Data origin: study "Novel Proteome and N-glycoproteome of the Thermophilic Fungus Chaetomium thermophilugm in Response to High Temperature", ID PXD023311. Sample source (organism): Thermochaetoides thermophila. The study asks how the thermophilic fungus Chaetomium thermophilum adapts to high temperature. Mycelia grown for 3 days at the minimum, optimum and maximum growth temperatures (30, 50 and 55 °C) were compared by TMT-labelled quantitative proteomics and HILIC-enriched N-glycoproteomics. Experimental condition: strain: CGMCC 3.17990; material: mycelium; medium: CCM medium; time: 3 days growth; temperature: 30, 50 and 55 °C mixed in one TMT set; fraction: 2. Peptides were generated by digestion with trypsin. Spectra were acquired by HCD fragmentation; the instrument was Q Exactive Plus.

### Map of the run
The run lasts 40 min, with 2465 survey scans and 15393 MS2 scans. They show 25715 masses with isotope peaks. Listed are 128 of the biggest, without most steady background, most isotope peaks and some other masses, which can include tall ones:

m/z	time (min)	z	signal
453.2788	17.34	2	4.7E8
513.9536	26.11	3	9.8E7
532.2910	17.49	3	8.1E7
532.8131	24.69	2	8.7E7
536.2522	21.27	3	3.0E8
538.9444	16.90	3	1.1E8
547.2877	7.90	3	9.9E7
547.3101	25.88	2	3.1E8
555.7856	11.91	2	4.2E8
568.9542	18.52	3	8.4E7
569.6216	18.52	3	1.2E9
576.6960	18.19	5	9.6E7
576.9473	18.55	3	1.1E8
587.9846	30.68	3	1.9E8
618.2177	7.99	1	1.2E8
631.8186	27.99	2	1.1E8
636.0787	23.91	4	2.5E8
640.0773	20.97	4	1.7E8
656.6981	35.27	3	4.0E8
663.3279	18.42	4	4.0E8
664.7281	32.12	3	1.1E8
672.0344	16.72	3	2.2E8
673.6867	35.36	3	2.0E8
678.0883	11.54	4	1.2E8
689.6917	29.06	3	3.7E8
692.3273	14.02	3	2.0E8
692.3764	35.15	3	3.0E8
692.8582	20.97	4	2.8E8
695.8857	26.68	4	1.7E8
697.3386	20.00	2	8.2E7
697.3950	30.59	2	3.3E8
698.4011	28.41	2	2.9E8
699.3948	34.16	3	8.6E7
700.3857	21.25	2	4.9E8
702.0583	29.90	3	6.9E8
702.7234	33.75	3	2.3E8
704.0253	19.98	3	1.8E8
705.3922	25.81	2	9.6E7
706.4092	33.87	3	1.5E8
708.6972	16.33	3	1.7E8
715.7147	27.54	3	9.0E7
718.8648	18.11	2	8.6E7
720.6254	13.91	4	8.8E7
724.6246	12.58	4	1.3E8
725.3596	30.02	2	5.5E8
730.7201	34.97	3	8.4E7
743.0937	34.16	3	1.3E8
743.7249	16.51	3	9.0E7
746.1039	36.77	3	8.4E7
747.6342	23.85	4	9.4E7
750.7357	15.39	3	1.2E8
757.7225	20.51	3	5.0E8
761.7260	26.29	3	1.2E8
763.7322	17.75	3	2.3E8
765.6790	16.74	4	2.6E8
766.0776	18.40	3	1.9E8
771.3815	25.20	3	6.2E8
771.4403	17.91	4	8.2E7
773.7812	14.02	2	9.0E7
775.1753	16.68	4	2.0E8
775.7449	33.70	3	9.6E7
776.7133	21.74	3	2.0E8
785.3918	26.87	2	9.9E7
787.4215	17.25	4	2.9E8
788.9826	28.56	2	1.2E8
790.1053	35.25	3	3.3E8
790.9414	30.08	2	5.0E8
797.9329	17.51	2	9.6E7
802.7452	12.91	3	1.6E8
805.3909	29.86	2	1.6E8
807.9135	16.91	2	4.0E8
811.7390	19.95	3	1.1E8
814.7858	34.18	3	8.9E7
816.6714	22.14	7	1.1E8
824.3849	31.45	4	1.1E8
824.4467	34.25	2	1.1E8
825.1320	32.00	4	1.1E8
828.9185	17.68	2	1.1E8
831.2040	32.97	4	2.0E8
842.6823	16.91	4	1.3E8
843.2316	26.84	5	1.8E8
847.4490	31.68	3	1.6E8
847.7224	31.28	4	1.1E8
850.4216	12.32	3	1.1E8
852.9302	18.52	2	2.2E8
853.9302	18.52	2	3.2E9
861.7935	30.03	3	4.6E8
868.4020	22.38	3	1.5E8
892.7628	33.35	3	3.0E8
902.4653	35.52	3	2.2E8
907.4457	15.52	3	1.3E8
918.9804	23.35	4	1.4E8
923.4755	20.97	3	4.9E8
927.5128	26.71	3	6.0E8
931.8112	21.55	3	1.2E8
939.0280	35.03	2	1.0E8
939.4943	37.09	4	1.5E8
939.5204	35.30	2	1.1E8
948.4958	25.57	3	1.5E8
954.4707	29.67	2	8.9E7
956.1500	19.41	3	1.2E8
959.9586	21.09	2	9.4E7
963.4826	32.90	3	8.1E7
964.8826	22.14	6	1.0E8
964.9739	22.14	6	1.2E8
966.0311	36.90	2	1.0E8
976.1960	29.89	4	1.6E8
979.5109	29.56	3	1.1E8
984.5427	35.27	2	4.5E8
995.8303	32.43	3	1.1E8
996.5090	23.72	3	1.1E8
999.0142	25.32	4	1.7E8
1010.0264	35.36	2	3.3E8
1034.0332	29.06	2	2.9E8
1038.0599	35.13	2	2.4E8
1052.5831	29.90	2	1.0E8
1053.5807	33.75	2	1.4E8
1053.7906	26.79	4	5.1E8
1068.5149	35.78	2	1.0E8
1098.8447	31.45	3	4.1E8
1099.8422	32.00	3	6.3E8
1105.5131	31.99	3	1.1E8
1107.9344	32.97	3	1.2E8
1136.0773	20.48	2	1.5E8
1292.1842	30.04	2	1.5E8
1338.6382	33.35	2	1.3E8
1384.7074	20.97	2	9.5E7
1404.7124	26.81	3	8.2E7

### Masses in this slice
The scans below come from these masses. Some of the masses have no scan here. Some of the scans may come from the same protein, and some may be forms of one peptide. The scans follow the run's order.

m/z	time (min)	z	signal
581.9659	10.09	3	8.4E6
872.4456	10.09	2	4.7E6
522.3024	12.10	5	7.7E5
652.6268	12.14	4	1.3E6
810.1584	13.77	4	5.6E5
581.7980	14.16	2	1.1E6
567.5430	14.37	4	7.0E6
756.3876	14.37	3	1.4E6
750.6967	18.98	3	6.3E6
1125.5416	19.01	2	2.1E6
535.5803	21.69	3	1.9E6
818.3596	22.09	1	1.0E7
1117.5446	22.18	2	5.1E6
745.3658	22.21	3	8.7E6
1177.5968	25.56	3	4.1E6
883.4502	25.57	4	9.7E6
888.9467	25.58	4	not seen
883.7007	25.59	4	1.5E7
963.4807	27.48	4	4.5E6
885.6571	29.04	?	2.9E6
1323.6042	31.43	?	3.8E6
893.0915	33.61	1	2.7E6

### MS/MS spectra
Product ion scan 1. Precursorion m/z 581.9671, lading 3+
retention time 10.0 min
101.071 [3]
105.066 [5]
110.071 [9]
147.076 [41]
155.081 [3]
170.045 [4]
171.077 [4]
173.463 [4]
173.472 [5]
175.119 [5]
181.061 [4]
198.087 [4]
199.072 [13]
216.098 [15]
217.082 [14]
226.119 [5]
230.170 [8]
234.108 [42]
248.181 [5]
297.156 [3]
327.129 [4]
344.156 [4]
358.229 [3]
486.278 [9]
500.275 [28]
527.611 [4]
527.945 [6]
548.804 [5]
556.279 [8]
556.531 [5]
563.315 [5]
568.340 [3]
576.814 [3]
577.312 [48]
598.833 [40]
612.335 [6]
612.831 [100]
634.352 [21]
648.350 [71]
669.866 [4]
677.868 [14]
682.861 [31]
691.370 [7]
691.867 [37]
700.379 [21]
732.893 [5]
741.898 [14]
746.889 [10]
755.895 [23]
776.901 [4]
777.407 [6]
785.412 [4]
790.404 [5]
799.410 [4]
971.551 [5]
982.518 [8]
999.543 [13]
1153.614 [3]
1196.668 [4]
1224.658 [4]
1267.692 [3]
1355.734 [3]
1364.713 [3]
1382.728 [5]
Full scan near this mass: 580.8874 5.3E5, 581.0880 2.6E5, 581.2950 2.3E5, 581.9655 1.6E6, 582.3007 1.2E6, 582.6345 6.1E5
Best hit: (tmt)-QARPTSEPGAASQSQ
Estimated probability: 99%
Source protein: Putative mRNA decapping protein (CTHT_0038110, G0S8A3, Chaetomium thermophilum)
Explained peaks: b10++ (612.831) | b11++ (648.350) | b9++ (577.312) | y2 (234.108) | y1 (147.076) | b12++ (691.867) | b12-H2O++ (682.861) | b7++ (500.275) | b13++ (755.895) | y2-H2O (216.098) | y2-NH3 (217.082) | b7 (999.543) | b13-H2O++ (746.889) | tag ion (230.170) | b7-NH3 (982.518) | a7 (971.551) | b12 (1382.728) | internal-PGA (226.119) | b14-H2O++ (790.404) | b8++ (548.804) | y3-H2O (344.156) | b14++ (799.410) | a10 (1196.668) | b10 (1224.658) | b12-H2O (1364.713) | Q immonium (101.071) | b1 (358.229) | b3-NH3 (568.340) | b9 (1153.614) | internal-PGAA (297.156) | internal-PG (155.081)

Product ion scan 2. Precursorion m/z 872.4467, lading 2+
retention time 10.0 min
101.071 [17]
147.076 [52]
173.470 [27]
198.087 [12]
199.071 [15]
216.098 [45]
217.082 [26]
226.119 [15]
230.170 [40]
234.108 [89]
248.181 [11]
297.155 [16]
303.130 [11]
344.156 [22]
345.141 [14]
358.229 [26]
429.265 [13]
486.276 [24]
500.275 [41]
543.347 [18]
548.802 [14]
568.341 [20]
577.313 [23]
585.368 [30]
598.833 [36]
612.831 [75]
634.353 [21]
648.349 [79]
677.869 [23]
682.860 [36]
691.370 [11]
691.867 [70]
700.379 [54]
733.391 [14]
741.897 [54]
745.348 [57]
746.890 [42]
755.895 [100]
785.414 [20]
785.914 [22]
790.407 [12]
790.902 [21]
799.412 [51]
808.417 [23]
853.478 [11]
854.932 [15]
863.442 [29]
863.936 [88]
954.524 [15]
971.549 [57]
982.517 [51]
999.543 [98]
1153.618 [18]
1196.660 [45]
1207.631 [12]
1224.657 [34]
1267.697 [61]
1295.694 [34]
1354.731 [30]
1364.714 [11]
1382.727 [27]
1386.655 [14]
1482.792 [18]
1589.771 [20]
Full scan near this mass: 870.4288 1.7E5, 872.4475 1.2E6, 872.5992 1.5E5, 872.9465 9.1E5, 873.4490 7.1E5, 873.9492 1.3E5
Same neutral mass as scan 1, in a different charge state and at about the same time. The peaks in common include scan 1's b10++, b11++, b12, b12++, b13++, b14++, y1 and y2.
Best hit: (tmt)-QARPTSEPGAASQSQ
Estimated probability: 99%
Source protein: Putative mRNA decapping protein (CTHT_0038110, G0S8A3, Chaetomium thermophilum)
Explained peaks: b13++ (755.895) | b7 (999.543) | y2 (234.108) | parent-NH3++ (863.936) | b11++ (648.349) | b10++ (612.831) | b12++ (691.867) | a11 (1267.697) | a7 (971.549) | y8 (745.348) | y1 (147.076) | b14++ (799.412) | b7-NH3 (982.517) | y2-H2O (216.098) | a10 (1196.660) | b13-H2O++ (746.890) | b7++ (500.275) | tag ion (230.170) | b12-H2O++ (682.860) | b10 (1224.657) | b11 (1295.694) | b3 (585.368) | a12 (1354.731) | parent-H2O++ (863.442) | b12 (1382.727) | b1 (358.229) | y2-NH3 (217.082) | b9++ (577.313) | y3-H2O (344.156) | b14-NH3++ (790.902) | b3-NH3 (568.341) | b9 (1153.618) | Q immonium (101.071) | internal-PGAA (297.155) | internal-PGA (226.119) | y3-NH3 (345.141) | b8++ (548.802) | y14 (1386.655) | b2 (429.265) | b14-H2O++ (790.407) | b10-NH3 (1207.631) | internal-SQS (303.130) | b6-NH3 (853.478) | b12-H2O (1364.714)

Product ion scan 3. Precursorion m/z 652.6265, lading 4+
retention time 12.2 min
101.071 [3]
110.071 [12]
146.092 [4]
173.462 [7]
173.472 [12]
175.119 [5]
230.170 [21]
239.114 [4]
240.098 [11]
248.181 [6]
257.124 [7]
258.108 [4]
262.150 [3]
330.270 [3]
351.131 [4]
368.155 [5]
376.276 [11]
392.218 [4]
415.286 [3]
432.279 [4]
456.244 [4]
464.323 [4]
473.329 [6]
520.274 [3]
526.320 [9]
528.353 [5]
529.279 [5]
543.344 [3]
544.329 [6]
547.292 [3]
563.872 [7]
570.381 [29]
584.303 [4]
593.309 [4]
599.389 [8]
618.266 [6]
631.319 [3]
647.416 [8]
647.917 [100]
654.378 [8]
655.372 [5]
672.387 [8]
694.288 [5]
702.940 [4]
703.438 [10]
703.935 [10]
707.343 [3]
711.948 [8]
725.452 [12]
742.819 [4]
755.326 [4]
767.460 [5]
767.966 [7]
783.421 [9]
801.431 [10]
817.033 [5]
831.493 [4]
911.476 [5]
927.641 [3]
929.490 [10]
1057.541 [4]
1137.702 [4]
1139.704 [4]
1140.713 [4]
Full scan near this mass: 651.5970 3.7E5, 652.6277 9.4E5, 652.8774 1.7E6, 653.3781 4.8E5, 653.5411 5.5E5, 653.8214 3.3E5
Best hit: EGK(tmt)QEQQQQPAAQK(tmt)PPK(tmt)
Estimated probability: 99%
Source protein: tRNA ligase (CTHT_0034810, G0S6G2, Chaetomium thermophilum)
Explained peaks: y8++ (647.917) | y3 (570.381) | tag ion (230.170) | internal-PAAQK(tmt) (725.452) | internal-QE-H2O (240.098) | y1 (376.276) | y9-NH3++ M+1 (703.935) | b5 (801.431) | y9-NH3++ (703.438) | b6 (929.490) | b3-H2O (526.320) | b5-H2O (783.421) | y7++ (599.389) | b4-H2O (654.378) | b4 (672.387) | y9++ (711.948) | internal-QQ (257.124) | y6++ (563.872) | y10-NH3++ M+1 (767.966) | b3 (544.329) | y2 (473.329) | b7++ (529.279) | b6-H2O (911.476) | y5++ (528.353) | y10-NH3++ (767.460) | internal-QE (258.108) | b8++ (593.309) | y11-NH3++ (831.493) | b7 (1057.541) | y4++ (464.323) | b5-H2O++ (392.218) | y8+++ (432.279) | b8-H2O++ (584.303) | b6-H2O++ (456.244) | Q immonium (101.071) | internal-GK(tmt)Q (543.344) | y4 (927.641) | internal-GK(tmt) (415.286) | b7-H2O++ (520.274)

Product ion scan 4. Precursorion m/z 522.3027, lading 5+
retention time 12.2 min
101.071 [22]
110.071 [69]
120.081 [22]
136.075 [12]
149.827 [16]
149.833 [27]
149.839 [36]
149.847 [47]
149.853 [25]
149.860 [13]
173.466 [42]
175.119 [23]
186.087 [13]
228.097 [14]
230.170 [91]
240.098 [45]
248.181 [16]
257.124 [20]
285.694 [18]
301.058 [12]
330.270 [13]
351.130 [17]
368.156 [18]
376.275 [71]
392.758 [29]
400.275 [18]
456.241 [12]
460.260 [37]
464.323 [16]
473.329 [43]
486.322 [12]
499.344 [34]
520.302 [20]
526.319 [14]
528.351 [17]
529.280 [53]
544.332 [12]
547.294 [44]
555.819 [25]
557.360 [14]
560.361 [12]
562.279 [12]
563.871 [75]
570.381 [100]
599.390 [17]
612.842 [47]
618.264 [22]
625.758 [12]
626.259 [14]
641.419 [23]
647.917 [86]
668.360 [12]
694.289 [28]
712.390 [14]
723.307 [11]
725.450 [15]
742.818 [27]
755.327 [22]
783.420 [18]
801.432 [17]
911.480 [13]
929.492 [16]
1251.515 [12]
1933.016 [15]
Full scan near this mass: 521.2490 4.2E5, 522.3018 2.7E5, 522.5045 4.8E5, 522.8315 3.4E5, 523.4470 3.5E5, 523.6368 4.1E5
Same neutral mass as scan 3, at another charge and at about the same time. Recurring here: that scan's y1, y2, y3, y4++, y5++, y6++, y7++ and y8++.
Best hit: EGK(tmt)QEQQQQPAAQK(tmt)PPK(tmt)
Estimated probability: 99%
Source protein: tRNA ligase (CTHT_0034810, G0S6G2, Chaetomium thermophilum)
Explained peaks: y3 (570.381) | tag ion (230.170) | y8++ (647.917) | y6++ (563.871) | y1 (376.275) | b7++ (529.280) | y2 (473.329) | Q immonium (101.071) | b5-H2O (783.420) | y3++ (285.694) | y7++ (599.390) | y5++ (528.351) | b5 (801.432) | y4++ (464.323) | b6 (929.492) | internal-PAAQK(tmt) (725.450) | b15+++ (712.390) | internal-AQK(tmt) (557.360) | b3-H2O (526.319) | b6-H2O (911.480) | b3 (544.332) | b6-H2O++ (456.241)

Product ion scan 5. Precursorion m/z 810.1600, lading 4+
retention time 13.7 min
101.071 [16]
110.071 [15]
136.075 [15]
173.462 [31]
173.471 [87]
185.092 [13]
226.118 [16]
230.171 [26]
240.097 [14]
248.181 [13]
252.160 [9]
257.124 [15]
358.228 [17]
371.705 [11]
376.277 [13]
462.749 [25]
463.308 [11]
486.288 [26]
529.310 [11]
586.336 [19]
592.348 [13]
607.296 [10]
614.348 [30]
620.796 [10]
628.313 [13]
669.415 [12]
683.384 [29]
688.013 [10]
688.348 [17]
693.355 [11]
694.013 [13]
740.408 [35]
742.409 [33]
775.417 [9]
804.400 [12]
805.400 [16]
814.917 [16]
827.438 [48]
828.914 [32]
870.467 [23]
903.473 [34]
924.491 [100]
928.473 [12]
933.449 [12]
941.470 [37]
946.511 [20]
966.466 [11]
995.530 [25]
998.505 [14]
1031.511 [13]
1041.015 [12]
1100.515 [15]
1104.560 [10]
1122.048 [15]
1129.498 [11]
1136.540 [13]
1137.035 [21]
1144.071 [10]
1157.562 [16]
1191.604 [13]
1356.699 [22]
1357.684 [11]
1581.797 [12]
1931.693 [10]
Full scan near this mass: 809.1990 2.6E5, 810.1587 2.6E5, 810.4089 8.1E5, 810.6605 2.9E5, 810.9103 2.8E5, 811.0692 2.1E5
Best hit: (tmt)-QQQQQQQQAGHHPQPTYAPSGPGSAVPR
Estimated probability: 99%
Source protein: Transcriptional regulatory protein DEP1 (CTHT_0073270, G0SHT2, Chaetomium thermophilum)
Explained peaks: y10 (924.491) | y9 (827.438) | b14++ (941.470) | y8 (740.408) | b4 (742.409) | b12++ (828.914) | b3 (614.348) | y7 (683.384) | b2 (486.288) | tag ion (230.171) | y10++ (462.749) | y11 (995.530) | b5 (870.467) | y14 (1356.699) | y6 (586.336) | b1 (358.228) | Q immonium (101.071) | internal-PQ (226.118) | b18++ (1157.562) | internal-QQ (257.124) | Y immonium (136.075) | H immonium (110.071) | b17++ (1122.048) | b16-H2O++ (1031.511) | internal-PS (185.092) | b16+++ (694.013) | y16 (1581.797) | y18++ (928.473) | b19+++ (804.400) | y5 (529.310)

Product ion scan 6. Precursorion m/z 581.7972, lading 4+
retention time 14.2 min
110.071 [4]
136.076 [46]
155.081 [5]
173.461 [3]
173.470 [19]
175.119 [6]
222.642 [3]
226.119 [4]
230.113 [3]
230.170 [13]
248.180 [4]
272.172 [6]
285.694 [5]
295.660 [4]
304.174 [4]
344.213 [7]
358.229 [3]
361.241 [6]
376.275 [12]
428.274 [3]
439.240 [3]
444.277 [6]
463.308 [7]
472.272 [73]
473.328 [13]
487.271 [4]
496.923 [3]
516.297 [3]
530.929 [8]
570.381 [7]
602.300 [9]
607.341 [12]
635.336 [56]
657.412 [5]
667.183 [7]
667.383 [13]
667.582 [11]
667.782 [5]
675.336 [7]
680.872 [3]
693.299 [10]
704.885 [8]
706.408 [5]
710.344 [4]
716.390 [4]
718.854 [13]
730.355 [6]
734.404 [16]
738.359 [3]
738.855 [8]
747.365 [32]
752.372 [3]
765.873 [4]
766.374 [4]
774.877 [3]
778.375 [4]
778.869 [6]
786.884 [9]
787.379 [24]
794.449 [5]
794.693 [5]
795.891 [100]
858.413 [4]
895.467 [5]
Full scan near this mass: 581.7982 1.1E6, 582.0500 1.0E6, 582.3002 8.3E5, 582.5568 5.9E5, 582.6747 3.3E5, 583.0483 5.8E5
Best hit: (tmt)-NQYVPGSGEGH(cam)NLQERPR
Estimated probability: 45%
Close rivals: (tmt)-NQYVPGSGE(cam)GHNLQERPR (20%); (tmt)-NQYVPGSGEGHNLQE(cam)RPR (5%)
Source protein: Putative proteasome protein (CTHT_0010260, G0S0J7, Chaetomium thermophilum), if the peptide is right
Explained peaks under the best match: y14++ (795.891) | b2 (472.272) | b3 (635.336) | Y immonium (136.076) | y13++ (747.365) | y14-NH3++ (787.379) | b4 (734.404) | y12++ (718.854) | tag ion (230.170) | a3 (607.341) | y14-H2O++ (786.884) | y14+++ (530.929) | y13-NH3++ (738.855) | y11++ (675.336) | b1 (344.213) | a2 (444.277) | y2 (272.172) | y1 (175.119) | a4 (706.408) | internal-PG (155.081) | H immonium (110.071) | b4-H2O (716.390) | y12-NH3++ (710.344) | y3 (428.274) | y13-H2O++ (738.359)

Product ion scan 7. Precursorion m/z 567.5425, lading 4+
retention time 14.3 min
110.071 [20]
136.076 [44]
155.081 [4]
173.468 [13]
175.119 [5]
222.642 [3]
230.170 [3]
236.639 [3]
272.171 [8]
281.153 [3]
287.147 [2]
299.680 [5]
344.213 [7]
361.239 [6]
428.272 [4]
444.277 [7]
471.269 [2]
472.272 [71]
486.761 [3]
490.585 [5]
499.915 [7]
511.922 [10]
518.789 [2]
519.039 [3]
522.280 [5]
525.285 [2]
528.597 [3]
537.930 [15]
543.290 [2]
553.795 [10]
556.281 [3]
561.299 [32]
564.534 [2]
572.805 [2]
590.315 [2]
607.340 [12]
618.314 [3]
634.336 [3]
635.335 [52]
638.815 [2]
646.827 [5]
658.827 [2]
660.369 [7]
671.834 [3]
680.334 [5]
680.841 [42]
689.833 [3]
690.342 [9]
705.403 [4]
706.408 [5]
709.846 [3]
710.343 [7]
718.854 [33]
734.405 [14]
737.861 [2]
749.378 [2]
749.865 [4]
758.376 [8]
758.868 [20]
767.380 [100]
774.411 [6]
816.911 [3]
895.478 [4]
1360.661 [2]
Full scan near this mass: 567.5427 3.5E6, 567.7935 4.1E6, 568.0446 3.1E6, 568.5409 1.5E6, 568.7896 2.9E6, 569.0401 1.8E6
Best hit: (tmt)-NQYVPGSGEGHNLQERPR
Estimated probability: 99%
Source protein: Putative proteasome protein (CTHT_0010260, G0S0J7, Chaetomium thermophilum)
Explained peaks: y14++ (767.380) | b2 (472.272) | b3 (635.335) | Y immonium (136.076) | y13++ (718.854) | y14-NH3++ (758.868) | H immonium (110.071) | b4 (734.405) | a3 (607.340) | y9++ (553.795) | y14+++ (511.922) | y12++ (690.342) | y14-H2O++ (758.376) | y2 (272.171) | y13-NH3++ (710.343) | a2 (444.277) | b1 (344.213) | y11++ (646.827) | y1 (175.119) | a4 (706.408) | internal-PG (155.081) | y7-NH3 (895.478) | y3 (428.272) | tag ion (230.170) | y13-H2O++ (709.846) | y10++ (618.314) | y15++ (816.911) | y8++ (525.285)

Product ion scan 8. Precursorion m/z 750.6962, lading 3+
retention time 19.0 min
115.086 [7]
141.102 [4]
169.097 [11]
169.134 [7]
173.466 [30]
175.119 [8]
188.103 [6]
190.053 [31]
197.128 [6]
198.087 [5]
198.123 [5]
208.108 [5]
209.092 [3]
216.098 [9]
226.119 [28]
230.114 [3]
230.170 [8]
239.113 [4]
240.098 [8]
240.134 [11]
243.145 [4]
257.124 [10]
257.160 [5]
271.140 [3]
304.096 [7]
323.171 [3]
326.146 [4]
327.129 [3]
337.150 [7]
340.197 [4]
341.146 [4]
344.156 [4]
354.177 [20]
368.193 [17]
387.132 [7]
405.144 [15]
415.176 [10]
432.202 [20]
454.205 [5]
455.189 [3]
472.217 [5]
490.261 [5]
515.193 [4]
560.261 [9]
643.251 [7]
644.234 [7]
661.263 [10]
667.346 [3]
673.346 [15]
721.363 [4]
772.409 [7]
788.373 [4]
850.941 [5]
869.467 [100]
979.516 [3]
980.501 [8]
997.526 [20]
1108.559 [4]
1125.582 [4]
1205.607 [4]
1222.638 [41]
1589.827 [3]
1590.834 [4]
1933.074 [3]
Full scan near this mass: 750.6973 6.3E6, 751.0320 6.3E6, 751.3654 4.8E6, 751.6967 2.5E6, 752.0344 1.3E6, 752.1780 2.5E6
Best hit: (ac)-M(ox)NTQQPAAQPQQPVIQPC(cam)R
Estimated probability: 99%
Source protein: Calcium/calmodulin dependent protein kinase-like protein (CTHT_0016150, G0S266, Chaetomium thermophilum)
Explained peaks: y7 (869.467) | y10 (1222.638) | b1 (190.053) | internal-QP (226.119) | y3 (432.202) | y8 (997.526) | internal-QQP (354.177) | internal-QPAA (368.193) | y5 (673.346) | b3 (405.144) | internal-PAA (240.134) | internal-PA (169.097) | y3-NH3 (415.176) | internal-QQ (257.124) | b5 (661.263) | y4 (560.261) | internal-NT (216.098) | y8-NH3 (980.501) | y1 (175.119) | b2-CH4SO (240.098) | b3-H2O (387.132) | y6 (772.409) | b5-NH3 (644.234) | b2 (304.096) | internal-PV-CO (169.134) | b5-H2O (643.251) | internal-PV (197.128) | internal-NT-CO (188.103) | internal-QP-CO (198.123) | internal-NTQQ (472.217) | internal-NT-H2O (198.087) | internal-NTQ (344.156) | y14 M+1 (1590.834) | y9 (1125.582) | b4-H2O (515.193) | internal-NTQ-H2O (326.146) | internal-PA-CO (141.102) | y9-NH3 (1108.559) | y10-NH3 (1205.607) | b3-CH4SO (341.146) | y14 (1589.827) | internal-AAQ (271.140) | internal-TQ (230.114)

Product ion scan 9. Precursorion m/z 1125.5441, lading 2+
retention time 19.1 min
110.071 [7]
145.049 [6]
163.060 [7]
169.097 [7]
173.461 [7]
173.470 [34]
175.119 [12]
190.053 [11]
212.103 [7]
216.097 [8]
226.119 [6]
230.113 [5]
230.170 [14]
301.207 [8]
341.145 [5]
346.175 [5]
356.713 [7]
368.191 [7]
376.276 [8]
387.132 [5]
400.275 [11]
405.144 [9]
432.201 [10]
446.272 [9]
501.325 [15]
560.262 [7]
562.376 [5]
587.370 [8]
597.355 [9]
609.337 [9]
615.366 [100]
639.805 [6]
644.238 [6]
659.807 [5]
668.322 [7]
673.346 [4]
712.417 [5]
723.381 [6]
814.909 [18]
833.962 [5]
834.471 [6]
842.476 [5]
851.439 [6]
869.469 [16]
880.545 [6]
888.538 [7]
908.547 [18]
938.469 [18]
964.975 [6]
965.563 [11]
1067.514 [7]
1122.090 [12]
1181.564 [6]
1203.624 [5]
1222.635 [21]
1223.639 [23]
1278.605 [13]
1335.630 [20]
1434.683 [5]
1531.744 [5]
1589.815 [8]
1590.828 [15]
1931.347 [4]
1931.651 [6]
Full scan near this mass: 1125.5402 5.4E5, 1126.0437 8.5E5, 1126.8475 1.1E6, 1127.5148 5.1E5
The same neutral mass as scan 8, in a different charge state and at about the same time. Shared peaks include scan 8's b3, y1, y3, y4, y5, y7, y10 and y14.
Best hit: (ac)-M(ox)NTQQPAAQPQQPVIQPC(cam)R
Estimated probability: 99%
Source protein: Calcium/calmodulin dependent protein kinase-like protein (CTHT_0016150, G0S266, Chaetomium thermophilum)
Explained peaks: y10 M+1 (1223.639) | y10 (1222.635) | y7 (869.469) | y14 M+1 (1590.828) | y1 (175.119) | b1 (190.053) | y3 (432.201) | b3 (405.144) | y14 (1589.815) | y4 (560.262) | b5-NH3 (644.238) | b3-CH4SO (341.145) | b3-H2O (387.132) | y5 (673.346)

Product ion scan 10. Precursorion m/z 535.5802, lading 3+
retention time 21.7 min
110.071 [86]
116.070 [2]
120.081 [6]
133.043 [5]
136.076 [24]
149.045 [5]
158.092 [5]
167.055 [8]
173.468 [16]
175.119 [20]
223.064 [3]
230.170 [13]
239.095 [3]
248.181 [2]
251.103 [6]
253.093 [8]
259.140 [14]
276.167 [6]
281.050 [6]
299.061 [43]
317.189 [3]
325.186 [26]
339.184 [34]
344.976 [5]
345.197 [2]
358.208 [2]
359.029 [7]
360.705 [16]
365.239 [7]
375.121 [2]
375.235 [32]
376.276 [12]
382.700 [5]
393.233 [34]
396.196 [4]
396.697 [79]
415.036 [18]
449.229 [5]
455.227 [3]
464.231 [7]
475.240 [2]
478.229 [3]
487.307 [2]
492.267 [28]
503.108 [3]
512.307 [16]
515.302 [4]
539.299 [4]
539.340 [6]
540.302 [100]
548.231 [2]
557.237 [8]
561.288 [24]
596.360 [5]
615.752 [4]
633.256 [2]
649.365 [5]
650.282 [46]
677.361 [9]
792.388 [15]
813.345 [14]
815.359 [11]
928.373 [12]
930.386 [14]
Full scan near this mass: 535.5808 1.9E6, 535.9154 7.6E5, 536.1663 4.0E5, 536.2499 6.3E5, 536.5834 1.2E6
Best hit: (tmt)-YFHDYC(cam)N(deam)VTR
Estimated probability: 99%
Source protein: alpha-amylase (CTHT_0020660, G0S3D9, Chaetomium thermophilum)
Explained peaks: b2 (540.302) | H immonium (110.071) | b4++ (396.697) | b3++ (339.184) | b1 (393.233) | y3 (375.235) | Y immonium (136.076) | y1 (175.119) | a2 (512.307) | b4 (792.388) | y2-NH3 (259.140) | tag ion (230.170) | b3 (677.361) | internal-HD (253.093) | a1 (365.239) | F immonium (120.081) | y2 (276.167) | a3 (649.365) | C(cam) immonium (133.043) | y1-NH3 (158.092) | b7++ (615.752) | b5++ (478.229) | y3-NH3 (358.208)

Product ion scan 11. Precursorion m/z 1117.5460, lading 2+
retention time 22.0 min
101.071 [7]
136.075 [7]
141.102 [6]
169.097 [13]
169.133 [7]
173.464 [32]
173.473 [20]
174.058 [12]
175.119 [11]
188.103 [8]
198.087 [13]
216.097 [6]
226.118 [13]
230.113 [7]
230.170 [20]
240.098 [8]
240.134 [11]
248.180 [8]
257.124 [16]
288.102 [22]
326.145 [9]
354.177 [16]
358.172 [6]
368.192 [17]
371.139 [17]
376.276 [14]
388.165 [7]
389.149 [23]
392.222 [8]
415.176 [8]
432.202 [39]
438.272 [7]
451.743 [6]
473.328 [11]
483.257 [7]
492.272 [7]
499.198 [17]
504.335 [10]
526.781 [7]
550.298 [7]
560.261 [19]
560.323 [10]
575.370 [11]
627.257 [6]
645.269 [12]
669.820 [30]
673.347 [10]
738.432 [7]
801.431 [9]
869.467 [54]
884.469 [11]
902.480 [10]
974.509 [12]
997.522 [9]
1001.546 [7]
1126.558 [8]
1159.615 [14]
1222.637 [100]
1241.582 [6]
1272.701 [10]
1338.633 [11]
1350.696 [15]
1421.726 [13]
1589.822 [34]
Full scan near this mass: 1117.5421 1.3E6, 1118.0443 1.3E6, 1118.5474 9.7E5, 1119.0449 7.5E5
Against scan 8, this peptide measures about 15.99 Da lighter. Recurring here: scan 8's y1, y3, y4, y5, y7, y8, y10 and y14. Shifted by that mass: that scan's b1 to 174.058, b2 to 288.102, b3 to 389.149, b5 to 645.269.
Best hit: (ac)-MNTQQPAAQPQQPVIQPC(cam)R
Estimated probability: 99%
Source protein: Calcium/calmodulin dependent protein kinase-like protein (CTHT_0016150, G0S266, Chaetomium thermophilum)
Explained peaks: y10 (1222.637) | y7 (869.467) | y3 (432.202) | y14 (1589.822) | b3 (389.149) | b2 (288.102) | y4 (560.261) | internal-QPAA (368.192) | b4-H2O (499.198) | b3-H2O (371.139) | internal-QQ (257.124) | internal-QQP (354.177) | y11 (1350.696) | y12 (1421.726) | internal-NT-H2O (198.087) | internal-QP (226.118) | internal-PA (169.097) | b1 (174.058) | b5 (645.269) | y1 (175.119) | internal-PAA (240.134) | y5 (673.347) | y8 (997.522) | y3-NH3 (415.176) | internal-NT-CO (188.103) | internal-TQ (230.113) | internal-PQQPV (550.298) | internal-QPVI (438.272) | Q immonium (101.071) | internal-NT (216.097) | b5-H2O (627.257) | internal-PA-CO (141.102) | internal-TQQ (358.172)

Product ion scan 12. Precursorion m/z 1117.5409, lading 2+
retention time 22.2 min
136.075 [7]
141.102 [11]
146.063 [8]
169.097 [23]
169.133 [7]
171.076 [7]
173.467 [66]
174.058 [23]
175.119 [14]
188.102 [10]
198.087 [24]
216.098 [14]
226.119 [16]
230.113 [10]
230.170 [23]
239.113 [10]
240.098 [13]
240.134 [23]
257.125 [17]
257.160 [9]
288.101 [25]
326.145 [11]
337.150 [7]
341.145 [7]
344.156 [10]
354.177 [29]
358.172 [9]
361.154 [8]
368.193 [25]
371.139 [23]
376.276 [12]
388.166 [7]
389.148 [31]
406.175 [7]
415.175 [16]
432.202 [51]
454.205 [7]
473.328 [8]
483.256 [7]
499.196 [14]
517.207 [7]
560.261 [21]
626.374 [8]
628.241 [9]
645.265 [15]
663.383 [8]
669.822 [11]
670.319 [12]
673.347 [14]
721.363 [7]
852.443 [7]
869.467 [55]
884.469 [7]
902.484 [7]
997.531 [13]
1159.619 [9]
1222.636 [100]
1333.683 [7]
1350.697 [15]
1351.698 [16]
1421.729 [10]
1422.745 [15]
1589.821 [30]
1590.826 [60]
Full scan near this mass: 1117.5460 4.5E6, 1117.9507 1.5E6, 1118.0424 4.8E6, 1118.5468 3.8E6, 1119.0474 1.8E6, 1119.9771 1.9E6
Same precursor as scan 11 and at about the same time. Shared peaks include scan 11's y4, y5, y7, y8, y10, y11, y12 and y14.
Best hit: (ac)-MNTQQPAAQPQQPVIQPC(cam)R
Estimated probability: 99%
Source protein: Calcium/calmodulin dependent protein kinase-like protein (CTHT_0016150, G0S266, Chaetomium thermophilum)
Explained peaks: y10 (1222.636) | y7 (869.467) | y3 (432.202) | b3 (389.148) | y14 (1589.821) | internal-QQP (354.177) | b2 (288.101) | internal-QPAA (368.193) | internal-NT-H2O (198.087) | b3-H2O (371.139) | internal-PA (169.097) | internal-PAA (240.134) | b1 (174.058) | y4 (560.261) | internal-QQ (257.125) | y11 M+1 (1351.698) | internal-QP (226.119) | y3-NH3 (415.175) | y11 (1350.697) | y12 M+1 (1422.745) | b5 (645.265) | y5 (673.347) | internal-NT (216.098) | b4-H2O (499.196) | y1 (175.119) | y8 (997.531) | internal-NTQ-H2O (326.145) | internal-PA-CO (141.102) | internal-NT-CO (188.102) | internal-NTQ (344.156) | y12 (1421.729) | internal-TQ (230.113) | b5-NH3 (628.241) | internal-TQQ (358.172) | a1 (146.063) | a3 (361.154) | internal-PQQPVI (663.383) | b4 (517.207) | y7-NH3 (852.443)

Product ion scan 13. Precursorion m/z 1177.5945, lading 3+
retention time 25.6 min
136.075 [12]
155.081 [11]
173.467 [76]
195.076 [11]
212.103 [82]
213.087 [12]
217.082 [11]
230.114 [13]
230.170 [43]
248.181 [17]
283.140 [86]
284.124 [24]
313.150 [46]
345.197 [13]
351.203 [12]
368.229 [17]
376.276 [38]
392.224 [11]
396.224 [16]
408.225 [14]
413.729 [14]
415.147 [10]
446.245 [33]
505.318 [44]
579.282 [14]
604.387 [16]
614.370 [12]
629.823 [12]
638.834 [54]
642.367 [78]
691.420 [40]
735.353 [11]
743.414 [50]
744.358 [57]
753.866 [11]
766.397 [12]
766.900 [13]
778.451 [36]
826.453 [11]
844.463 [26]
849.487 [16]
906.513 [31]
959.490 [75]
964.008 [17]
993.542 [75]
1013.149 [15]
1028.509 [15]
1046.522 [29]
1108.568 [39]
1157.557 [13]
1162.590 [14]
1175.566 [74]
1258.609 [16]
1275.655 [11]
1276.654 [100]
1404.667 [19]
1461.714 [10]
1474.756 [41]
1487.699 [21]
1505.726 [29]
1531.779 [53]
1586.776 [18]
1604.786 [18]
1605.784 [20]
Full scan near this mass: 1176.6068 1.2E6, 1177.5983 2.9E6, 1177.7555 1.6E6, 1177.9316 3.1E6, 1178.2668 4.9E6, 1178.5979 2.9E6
Best hit: (tmt)-DTPVTTDSETQTVPNALGPTPADSGASSVEK(tmt)
Estimated probability: 99%
Source protein: Major facilitator superfamily (MFS) profile domain-containing protein (CTHT_0040870, G0SA36, Chaetomium thermophilum)
Explained peaks: y11 (1276.654) | internal-PNA (283.140) | internal-PN (212.103) | b4 (642.367) | b7 (959.490) | y8 (993.542) | b9 (1175.566) | y11++ (638.834) | y14 (1531.779) | b5 (743.414) | y2 (505.318) | tag ion (230.170) | y13 (1474.756) | y4 (691.420) | y9 (1108.568) | y1 (376.276) | y5 (778.451) | b2 (446.245) | y7 (906.513) | b12 (1505.726) | b8 (1046.522) | b6 (844.463) | internal-PAD (284.124) | b12-H2O (1487.699) | b13 M+1 (1605.784) | b11 (1404.667) | b13-H2O (1586.776) | b13 (1604.786) | y18++ (964.008) | y6 (849.487) | internal-PNAL (396.224) | b10-H2O (1258.609) | y3 (604.387) | b8-H2O (1028.509) | y10-NH3 (1162.590) | b1 (345.197) | b9-H2O (1157.557) | internal-TQ (230.114) | y14++ M+1 (766.900) | y14++ (766.397) | y11-H2O++ (629.823) | a4 (614.370) | b6-H2O (826.453) | internal-TD (217.082) | internal-GP (155.081)

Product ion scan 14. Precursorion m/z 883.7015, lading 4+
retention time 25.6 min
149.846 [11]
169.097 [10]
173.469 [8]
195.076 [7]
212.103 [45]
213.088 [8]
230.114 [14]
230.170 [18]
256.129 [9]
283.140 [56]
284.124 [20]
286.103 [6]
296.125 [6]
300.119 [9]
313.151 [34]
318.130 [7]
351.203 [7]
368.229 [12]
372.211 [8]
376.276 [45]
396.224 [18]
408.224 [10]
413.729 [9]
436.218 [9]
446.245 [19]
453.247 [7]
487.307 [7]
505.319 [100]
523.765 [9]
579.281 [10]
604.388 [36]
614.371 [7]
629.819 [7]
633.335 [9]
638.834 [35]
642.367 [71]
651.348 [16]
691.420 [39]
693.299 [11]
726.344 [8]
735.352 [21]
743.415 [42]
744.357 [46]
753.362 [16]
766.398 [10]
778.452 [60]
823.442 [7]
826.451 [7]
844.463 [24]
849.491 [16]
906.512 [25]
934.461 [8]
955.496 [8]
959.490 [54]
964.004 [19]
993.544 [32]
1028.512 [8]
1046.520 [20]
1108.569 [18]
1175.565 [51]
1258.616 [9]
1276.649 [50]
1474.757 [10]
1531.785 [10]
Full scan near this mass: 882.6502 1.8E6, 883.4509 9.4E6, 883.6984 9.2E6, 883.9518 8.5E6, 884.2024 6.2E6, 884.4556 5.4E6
Best hit: (tmt)-DTPVTTDSETQTVPNALGPTPADSGASSVEK(tmt) with an M+1 precursor
Estimated probability: 98%
Source protein: Major facilitator superfamily (MFS) profile domain-containing protein (CTHT_0040870, G0SA36, Chaetomium thermophilum)
Explained peaks: y2 (505.319) | b4 (642.367) | y5 (778.452) | internal-PNA (283.140) | b7 (959.490) | b9 (1175.565) | y11 (1276.649) | y1 (376.276) | internal-PN (212.103) | b5 (743.415) | y4 (691.420) | y3 (604.388) | y11++ (638.834) | y8 (993.544) | y7 (906.512) | b6 (844.463) | b8 (1046.520) | internal-PAD (284.124) | y18++ (964.004) | b2 (446.245) | tag ion (230.170) | y9 (1108.569) | internal-PNAL (396.224) | y6 (849.491) | internal-TQ (230.114) | y14++ (766.398) | y13 (1474.757) | y14 (1531.785) | internal-PA (169.097) | internal-TTD-H2O (300.119) | internal-GPT (256.129) | y18-NH3++ (955.496) | b8-H2O (1028.512) | b6-H2O (826.451) | internal-TTD (318.130) | y2-H2O (487.307) | a4 (614.371) | internal-PNALG (453.247)

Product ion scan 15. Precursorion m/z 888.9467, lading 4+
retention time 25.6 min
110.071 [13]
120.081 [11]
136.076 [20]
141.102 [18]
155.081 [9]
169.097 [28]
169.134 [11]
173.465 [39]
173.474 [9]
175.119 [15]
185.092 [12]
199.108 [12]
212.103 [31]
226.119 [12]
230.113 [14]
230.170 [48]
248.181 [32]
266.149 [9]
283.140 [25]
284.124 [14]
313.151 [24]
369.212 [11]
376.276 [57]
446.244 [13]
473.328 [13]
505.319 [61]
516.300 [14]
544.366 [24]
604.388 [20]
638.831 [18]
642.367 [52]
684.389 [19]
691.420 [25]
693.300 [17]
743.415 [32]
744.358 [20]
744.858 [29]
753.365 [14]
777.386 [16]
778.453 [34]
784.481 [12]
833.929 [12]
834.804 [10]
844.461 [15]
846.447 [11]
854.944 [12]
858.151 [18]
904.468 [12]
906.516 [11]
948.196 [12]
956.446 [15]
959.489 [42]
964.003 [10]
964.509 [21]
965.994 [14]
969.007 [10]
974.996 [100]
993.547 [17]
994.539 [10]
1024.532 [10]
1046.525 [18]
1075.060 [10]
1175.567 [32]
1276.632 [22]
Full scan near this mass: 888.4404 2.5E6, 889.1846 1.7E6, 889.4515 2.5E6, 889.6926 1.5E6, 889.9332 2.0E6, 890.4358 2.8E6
Against scan 13, the neutral mass is about 22.00 Da heavier. Recurring here: scan 13's b9, y1, y2, y3, y4, y5, y7 and y8. Shifted by that mass, divided by the ion's charge: that scan's y14++ to 777.386, y18++ to 974.996.
Best hit: (tmt)-DTPVTTDSETQTVPNALGPTPADSGASSVEK(tmt), carrying a sodium ion in place of a proton (+21.982 Da) at an undetermined site
Estimated probability: 90%
Source protein: Major facilitator superfamily (MFS) profile domain-containing protein (CTHT_0040870, G0SA36, Chaetomium thermophilum)
Explained peaks: y18++ (974.996) | y2 (505.319) | y1 (376.276) | b4 (642.367) | tag ion (230.170) | b7 (959.489) | y5 (778.453) | b5 (743.415) | b9 (1175.567) | internal-PN (212.103) | internal-PA (169.097) | internal-PNA (283.140) | y4 (691.420) | y3 (604.388) | internal-PA-CO (141.102) | b8 (1046.525) | y8 (993.547) | y14++ (777.386) | b6 (844.461) | y18-H2O++ (965.994) | internal-TQ (230.113) | b2 (446.244) | y15++ (833.929) | internal-TP (199.108) | internal-LGPT (369.212) | y7 (906.516) | y20++ (1075.060) | y19++ (1024.532) | internal-GP (155.081)

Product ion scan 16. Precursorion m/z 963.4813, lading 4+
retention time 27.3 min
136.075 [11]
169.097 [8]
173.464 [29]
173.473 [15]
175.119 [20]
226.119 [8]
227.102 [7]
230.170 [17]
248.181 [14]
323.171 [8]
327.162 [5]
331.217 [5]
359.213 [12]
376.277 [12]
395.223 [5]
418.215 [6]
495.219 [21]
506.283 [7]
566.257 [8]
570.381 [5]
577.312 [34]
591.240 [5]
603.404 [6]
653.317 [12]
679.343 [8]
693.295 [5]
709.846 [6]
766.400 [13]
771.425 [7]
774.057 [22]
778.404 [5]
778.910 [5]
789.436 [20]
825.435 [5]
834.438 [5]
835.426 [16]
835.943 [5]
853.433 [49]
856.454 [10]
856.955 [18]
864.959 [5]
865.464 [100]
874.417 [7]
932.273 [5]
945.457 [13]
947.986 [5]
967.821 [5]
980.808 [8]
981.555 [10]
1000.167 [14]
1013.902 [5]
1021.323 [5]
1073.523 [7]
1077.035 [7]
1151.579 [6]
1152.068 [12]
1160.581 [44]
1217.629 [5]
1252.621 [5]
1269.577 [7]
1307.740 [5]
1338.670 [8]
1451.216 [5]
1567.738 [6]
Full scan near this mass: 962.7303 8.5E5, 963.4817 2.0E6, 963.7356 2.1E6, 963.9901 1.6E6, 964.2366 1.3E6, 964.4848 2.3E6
Best hit: (tmt)-EFM(ox)LSPPQGDALPAGSYDPGRDTYQAPPK(tmt)DR
Estimated probability: 90%
Source protein: Aconitate hydratase, mitochondrial (CTHT_0048840, G0SB45, Chaetomium thermophilum)
Explained peaks: y13++ (865.464) | b5 (853.433) | y19++ (1160.581) | y13+++ (577.312) | y19+++ (774.057) | internal-PPQGD (495.219) | y1 (175.119) | b5-CH4SO (789.436) | y13-NH3++ (856.955) | tag ion (230.170) | y21+++ (835.426) | y26+++ (1000.167) | b4 (766.400) | b1 (359.213) | y19-NH3++ (1152.068) | b3 (653.317) | Y immonium (136.075) | y13-H2O++ (856.454) | internal-PPQGDA (566.257) | internal-PQ (226.119) | y23++ (1338.670) | internal-PPQ (323.171) | internal-PA (169.097) | b2 (506.283) | y19-H2O++ (1151.579) | a1 (331.217) | a5 (825.435) | y25+++ (967.821) | y25++ (1451.216) | internal-PAGSYD (591.240)

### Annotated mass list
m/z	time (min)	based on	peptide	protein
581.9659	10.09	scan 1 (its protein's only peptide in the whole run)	(tmt)-QARPTSEPGAASQSQ	Putative mRNA decapping protein (G0S8A3) (rests on one peptide)
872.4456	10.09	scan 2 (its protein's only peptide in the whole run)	(tmt)-QARPTSEPGAASQSQ	Putative mRNA decapping protein (G0S8A3) (rests on one peptide)
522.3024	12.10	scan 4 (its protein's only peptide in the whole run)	EGK(tmt)QEQQQQPAAQK(tmt)PPK(tmt)	tRNA ligase (G0S6G2) (rests on one peptide)
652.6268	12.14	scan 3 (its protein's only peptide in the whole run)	EGK(tmt)QEQQQQPAAQK(tmt)PPK(tmt)	tRNA ligase (G0S6G2) (rests on one peptide)
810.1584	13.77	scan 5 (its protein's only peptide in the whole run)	(tmt)-QQQQQQQQAGHHPQPTYAPSGPGSAVPR	Transcriptional regulatory protein DEP1 (G0SHT2) (rests on one peptide)
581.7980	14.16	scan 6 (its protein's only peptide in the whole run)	(tmt)-NQYVPGSGEGH(cam)NLQERPR (only a guess)	Putative proteasome protein (G0S0J7), if the peptide is right (rests on one peptide)
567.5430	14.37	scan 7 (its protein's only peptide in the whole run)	(tmt)-NQYVPGSGEGHNLQERPR	Putative proteasome protein (G0S0J7) (rests on one peptide)
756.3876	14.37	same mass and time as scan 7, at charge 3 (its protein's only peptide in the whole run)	(tmt)-NQYVPGSGEGHNLQERPR	Putative proteasome protein (G0S0J7) (rests on one peptide)
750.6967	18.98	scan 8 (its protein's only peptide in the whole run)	(ac)-M(ox)NTQQPAAQPQQPVIQPC(cam)R	Calcium/calmodulin dependent protein kinase-like protein (G0S266) (rests on one peptide)
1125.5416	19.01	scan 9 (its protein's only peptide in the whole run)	(ac)-M(ox)NTQQPAAQPQQPVIQPC(cam)R	Calcium/calmodulin dependent protein kinase-like protein (G0S266) (rests on one peptide)
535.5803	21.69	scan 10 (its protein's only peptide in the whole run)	(tmt)-YFHDYC(cam)N(deam)VTR	alpha-amylase (G0S3D9) (rests on one peptide)
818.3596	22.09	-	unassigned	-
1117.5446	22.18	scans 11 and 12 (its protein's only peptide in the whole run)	(ac)-MNTQQPAAQPQQPVIQPC(cam)R	Calcium/calmodulin dependent protein kinase-like protein (G0S266) (rests on one peptide)
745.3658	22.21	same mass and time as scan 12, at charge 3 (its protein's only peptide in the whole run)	(ac)-MNTQQPAAQPQQPVIQPC(cam)R	Calcium/calmodulin dependent protein kinase-like protein (G0S266) (rests on one peptide)
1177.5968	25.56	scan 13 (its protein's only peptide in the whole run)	(tmt)-DTPVTTDSETQTVPNALGPTPADSGASSVEK(tmt)	Major facilitator superfamily (MFS) profile domain-containing protein (G0SA36) (rests on one peptide)
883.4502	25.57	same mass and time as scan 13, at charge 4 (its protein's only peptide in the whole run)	(tmt)-DTPVTTDSETQTVPNALGPTPADSGASSVEK(tmt)	Major facilitator superfamily (MFS) profile domain-containing protein (G0SA36) (rests on one peptide)
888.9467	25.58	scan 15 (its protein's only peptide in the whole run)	(tmt)-DTPVTTDSETQTVPNALGPTPADSGASSVEK(tmt) and a sodium ion in place of a proton (+21.982 Da), position not fixed by the fragments	Major facilitator superfamily (MFS) profile domain-containing protein (G0SA36) (rests on one peptide)
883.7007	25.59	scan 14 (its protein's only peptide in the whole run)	(tmt)-DTPVTTDSETQTVPNALGPTPADSGASSVEK(tmt) with an M+1 precursor	Major facilitator superfamily (MFS) profile domain-containing protein (G0SA36) (rests on one peptide)
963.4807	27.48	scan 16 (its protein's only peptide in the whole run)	(tmt)-EFM(ox)LSPPQGDALPAGSYDPGRDTYQAPPK(tmt)DR	Aconitate hydratase, mitochondrial (G0SB45) (rests on one peptide)
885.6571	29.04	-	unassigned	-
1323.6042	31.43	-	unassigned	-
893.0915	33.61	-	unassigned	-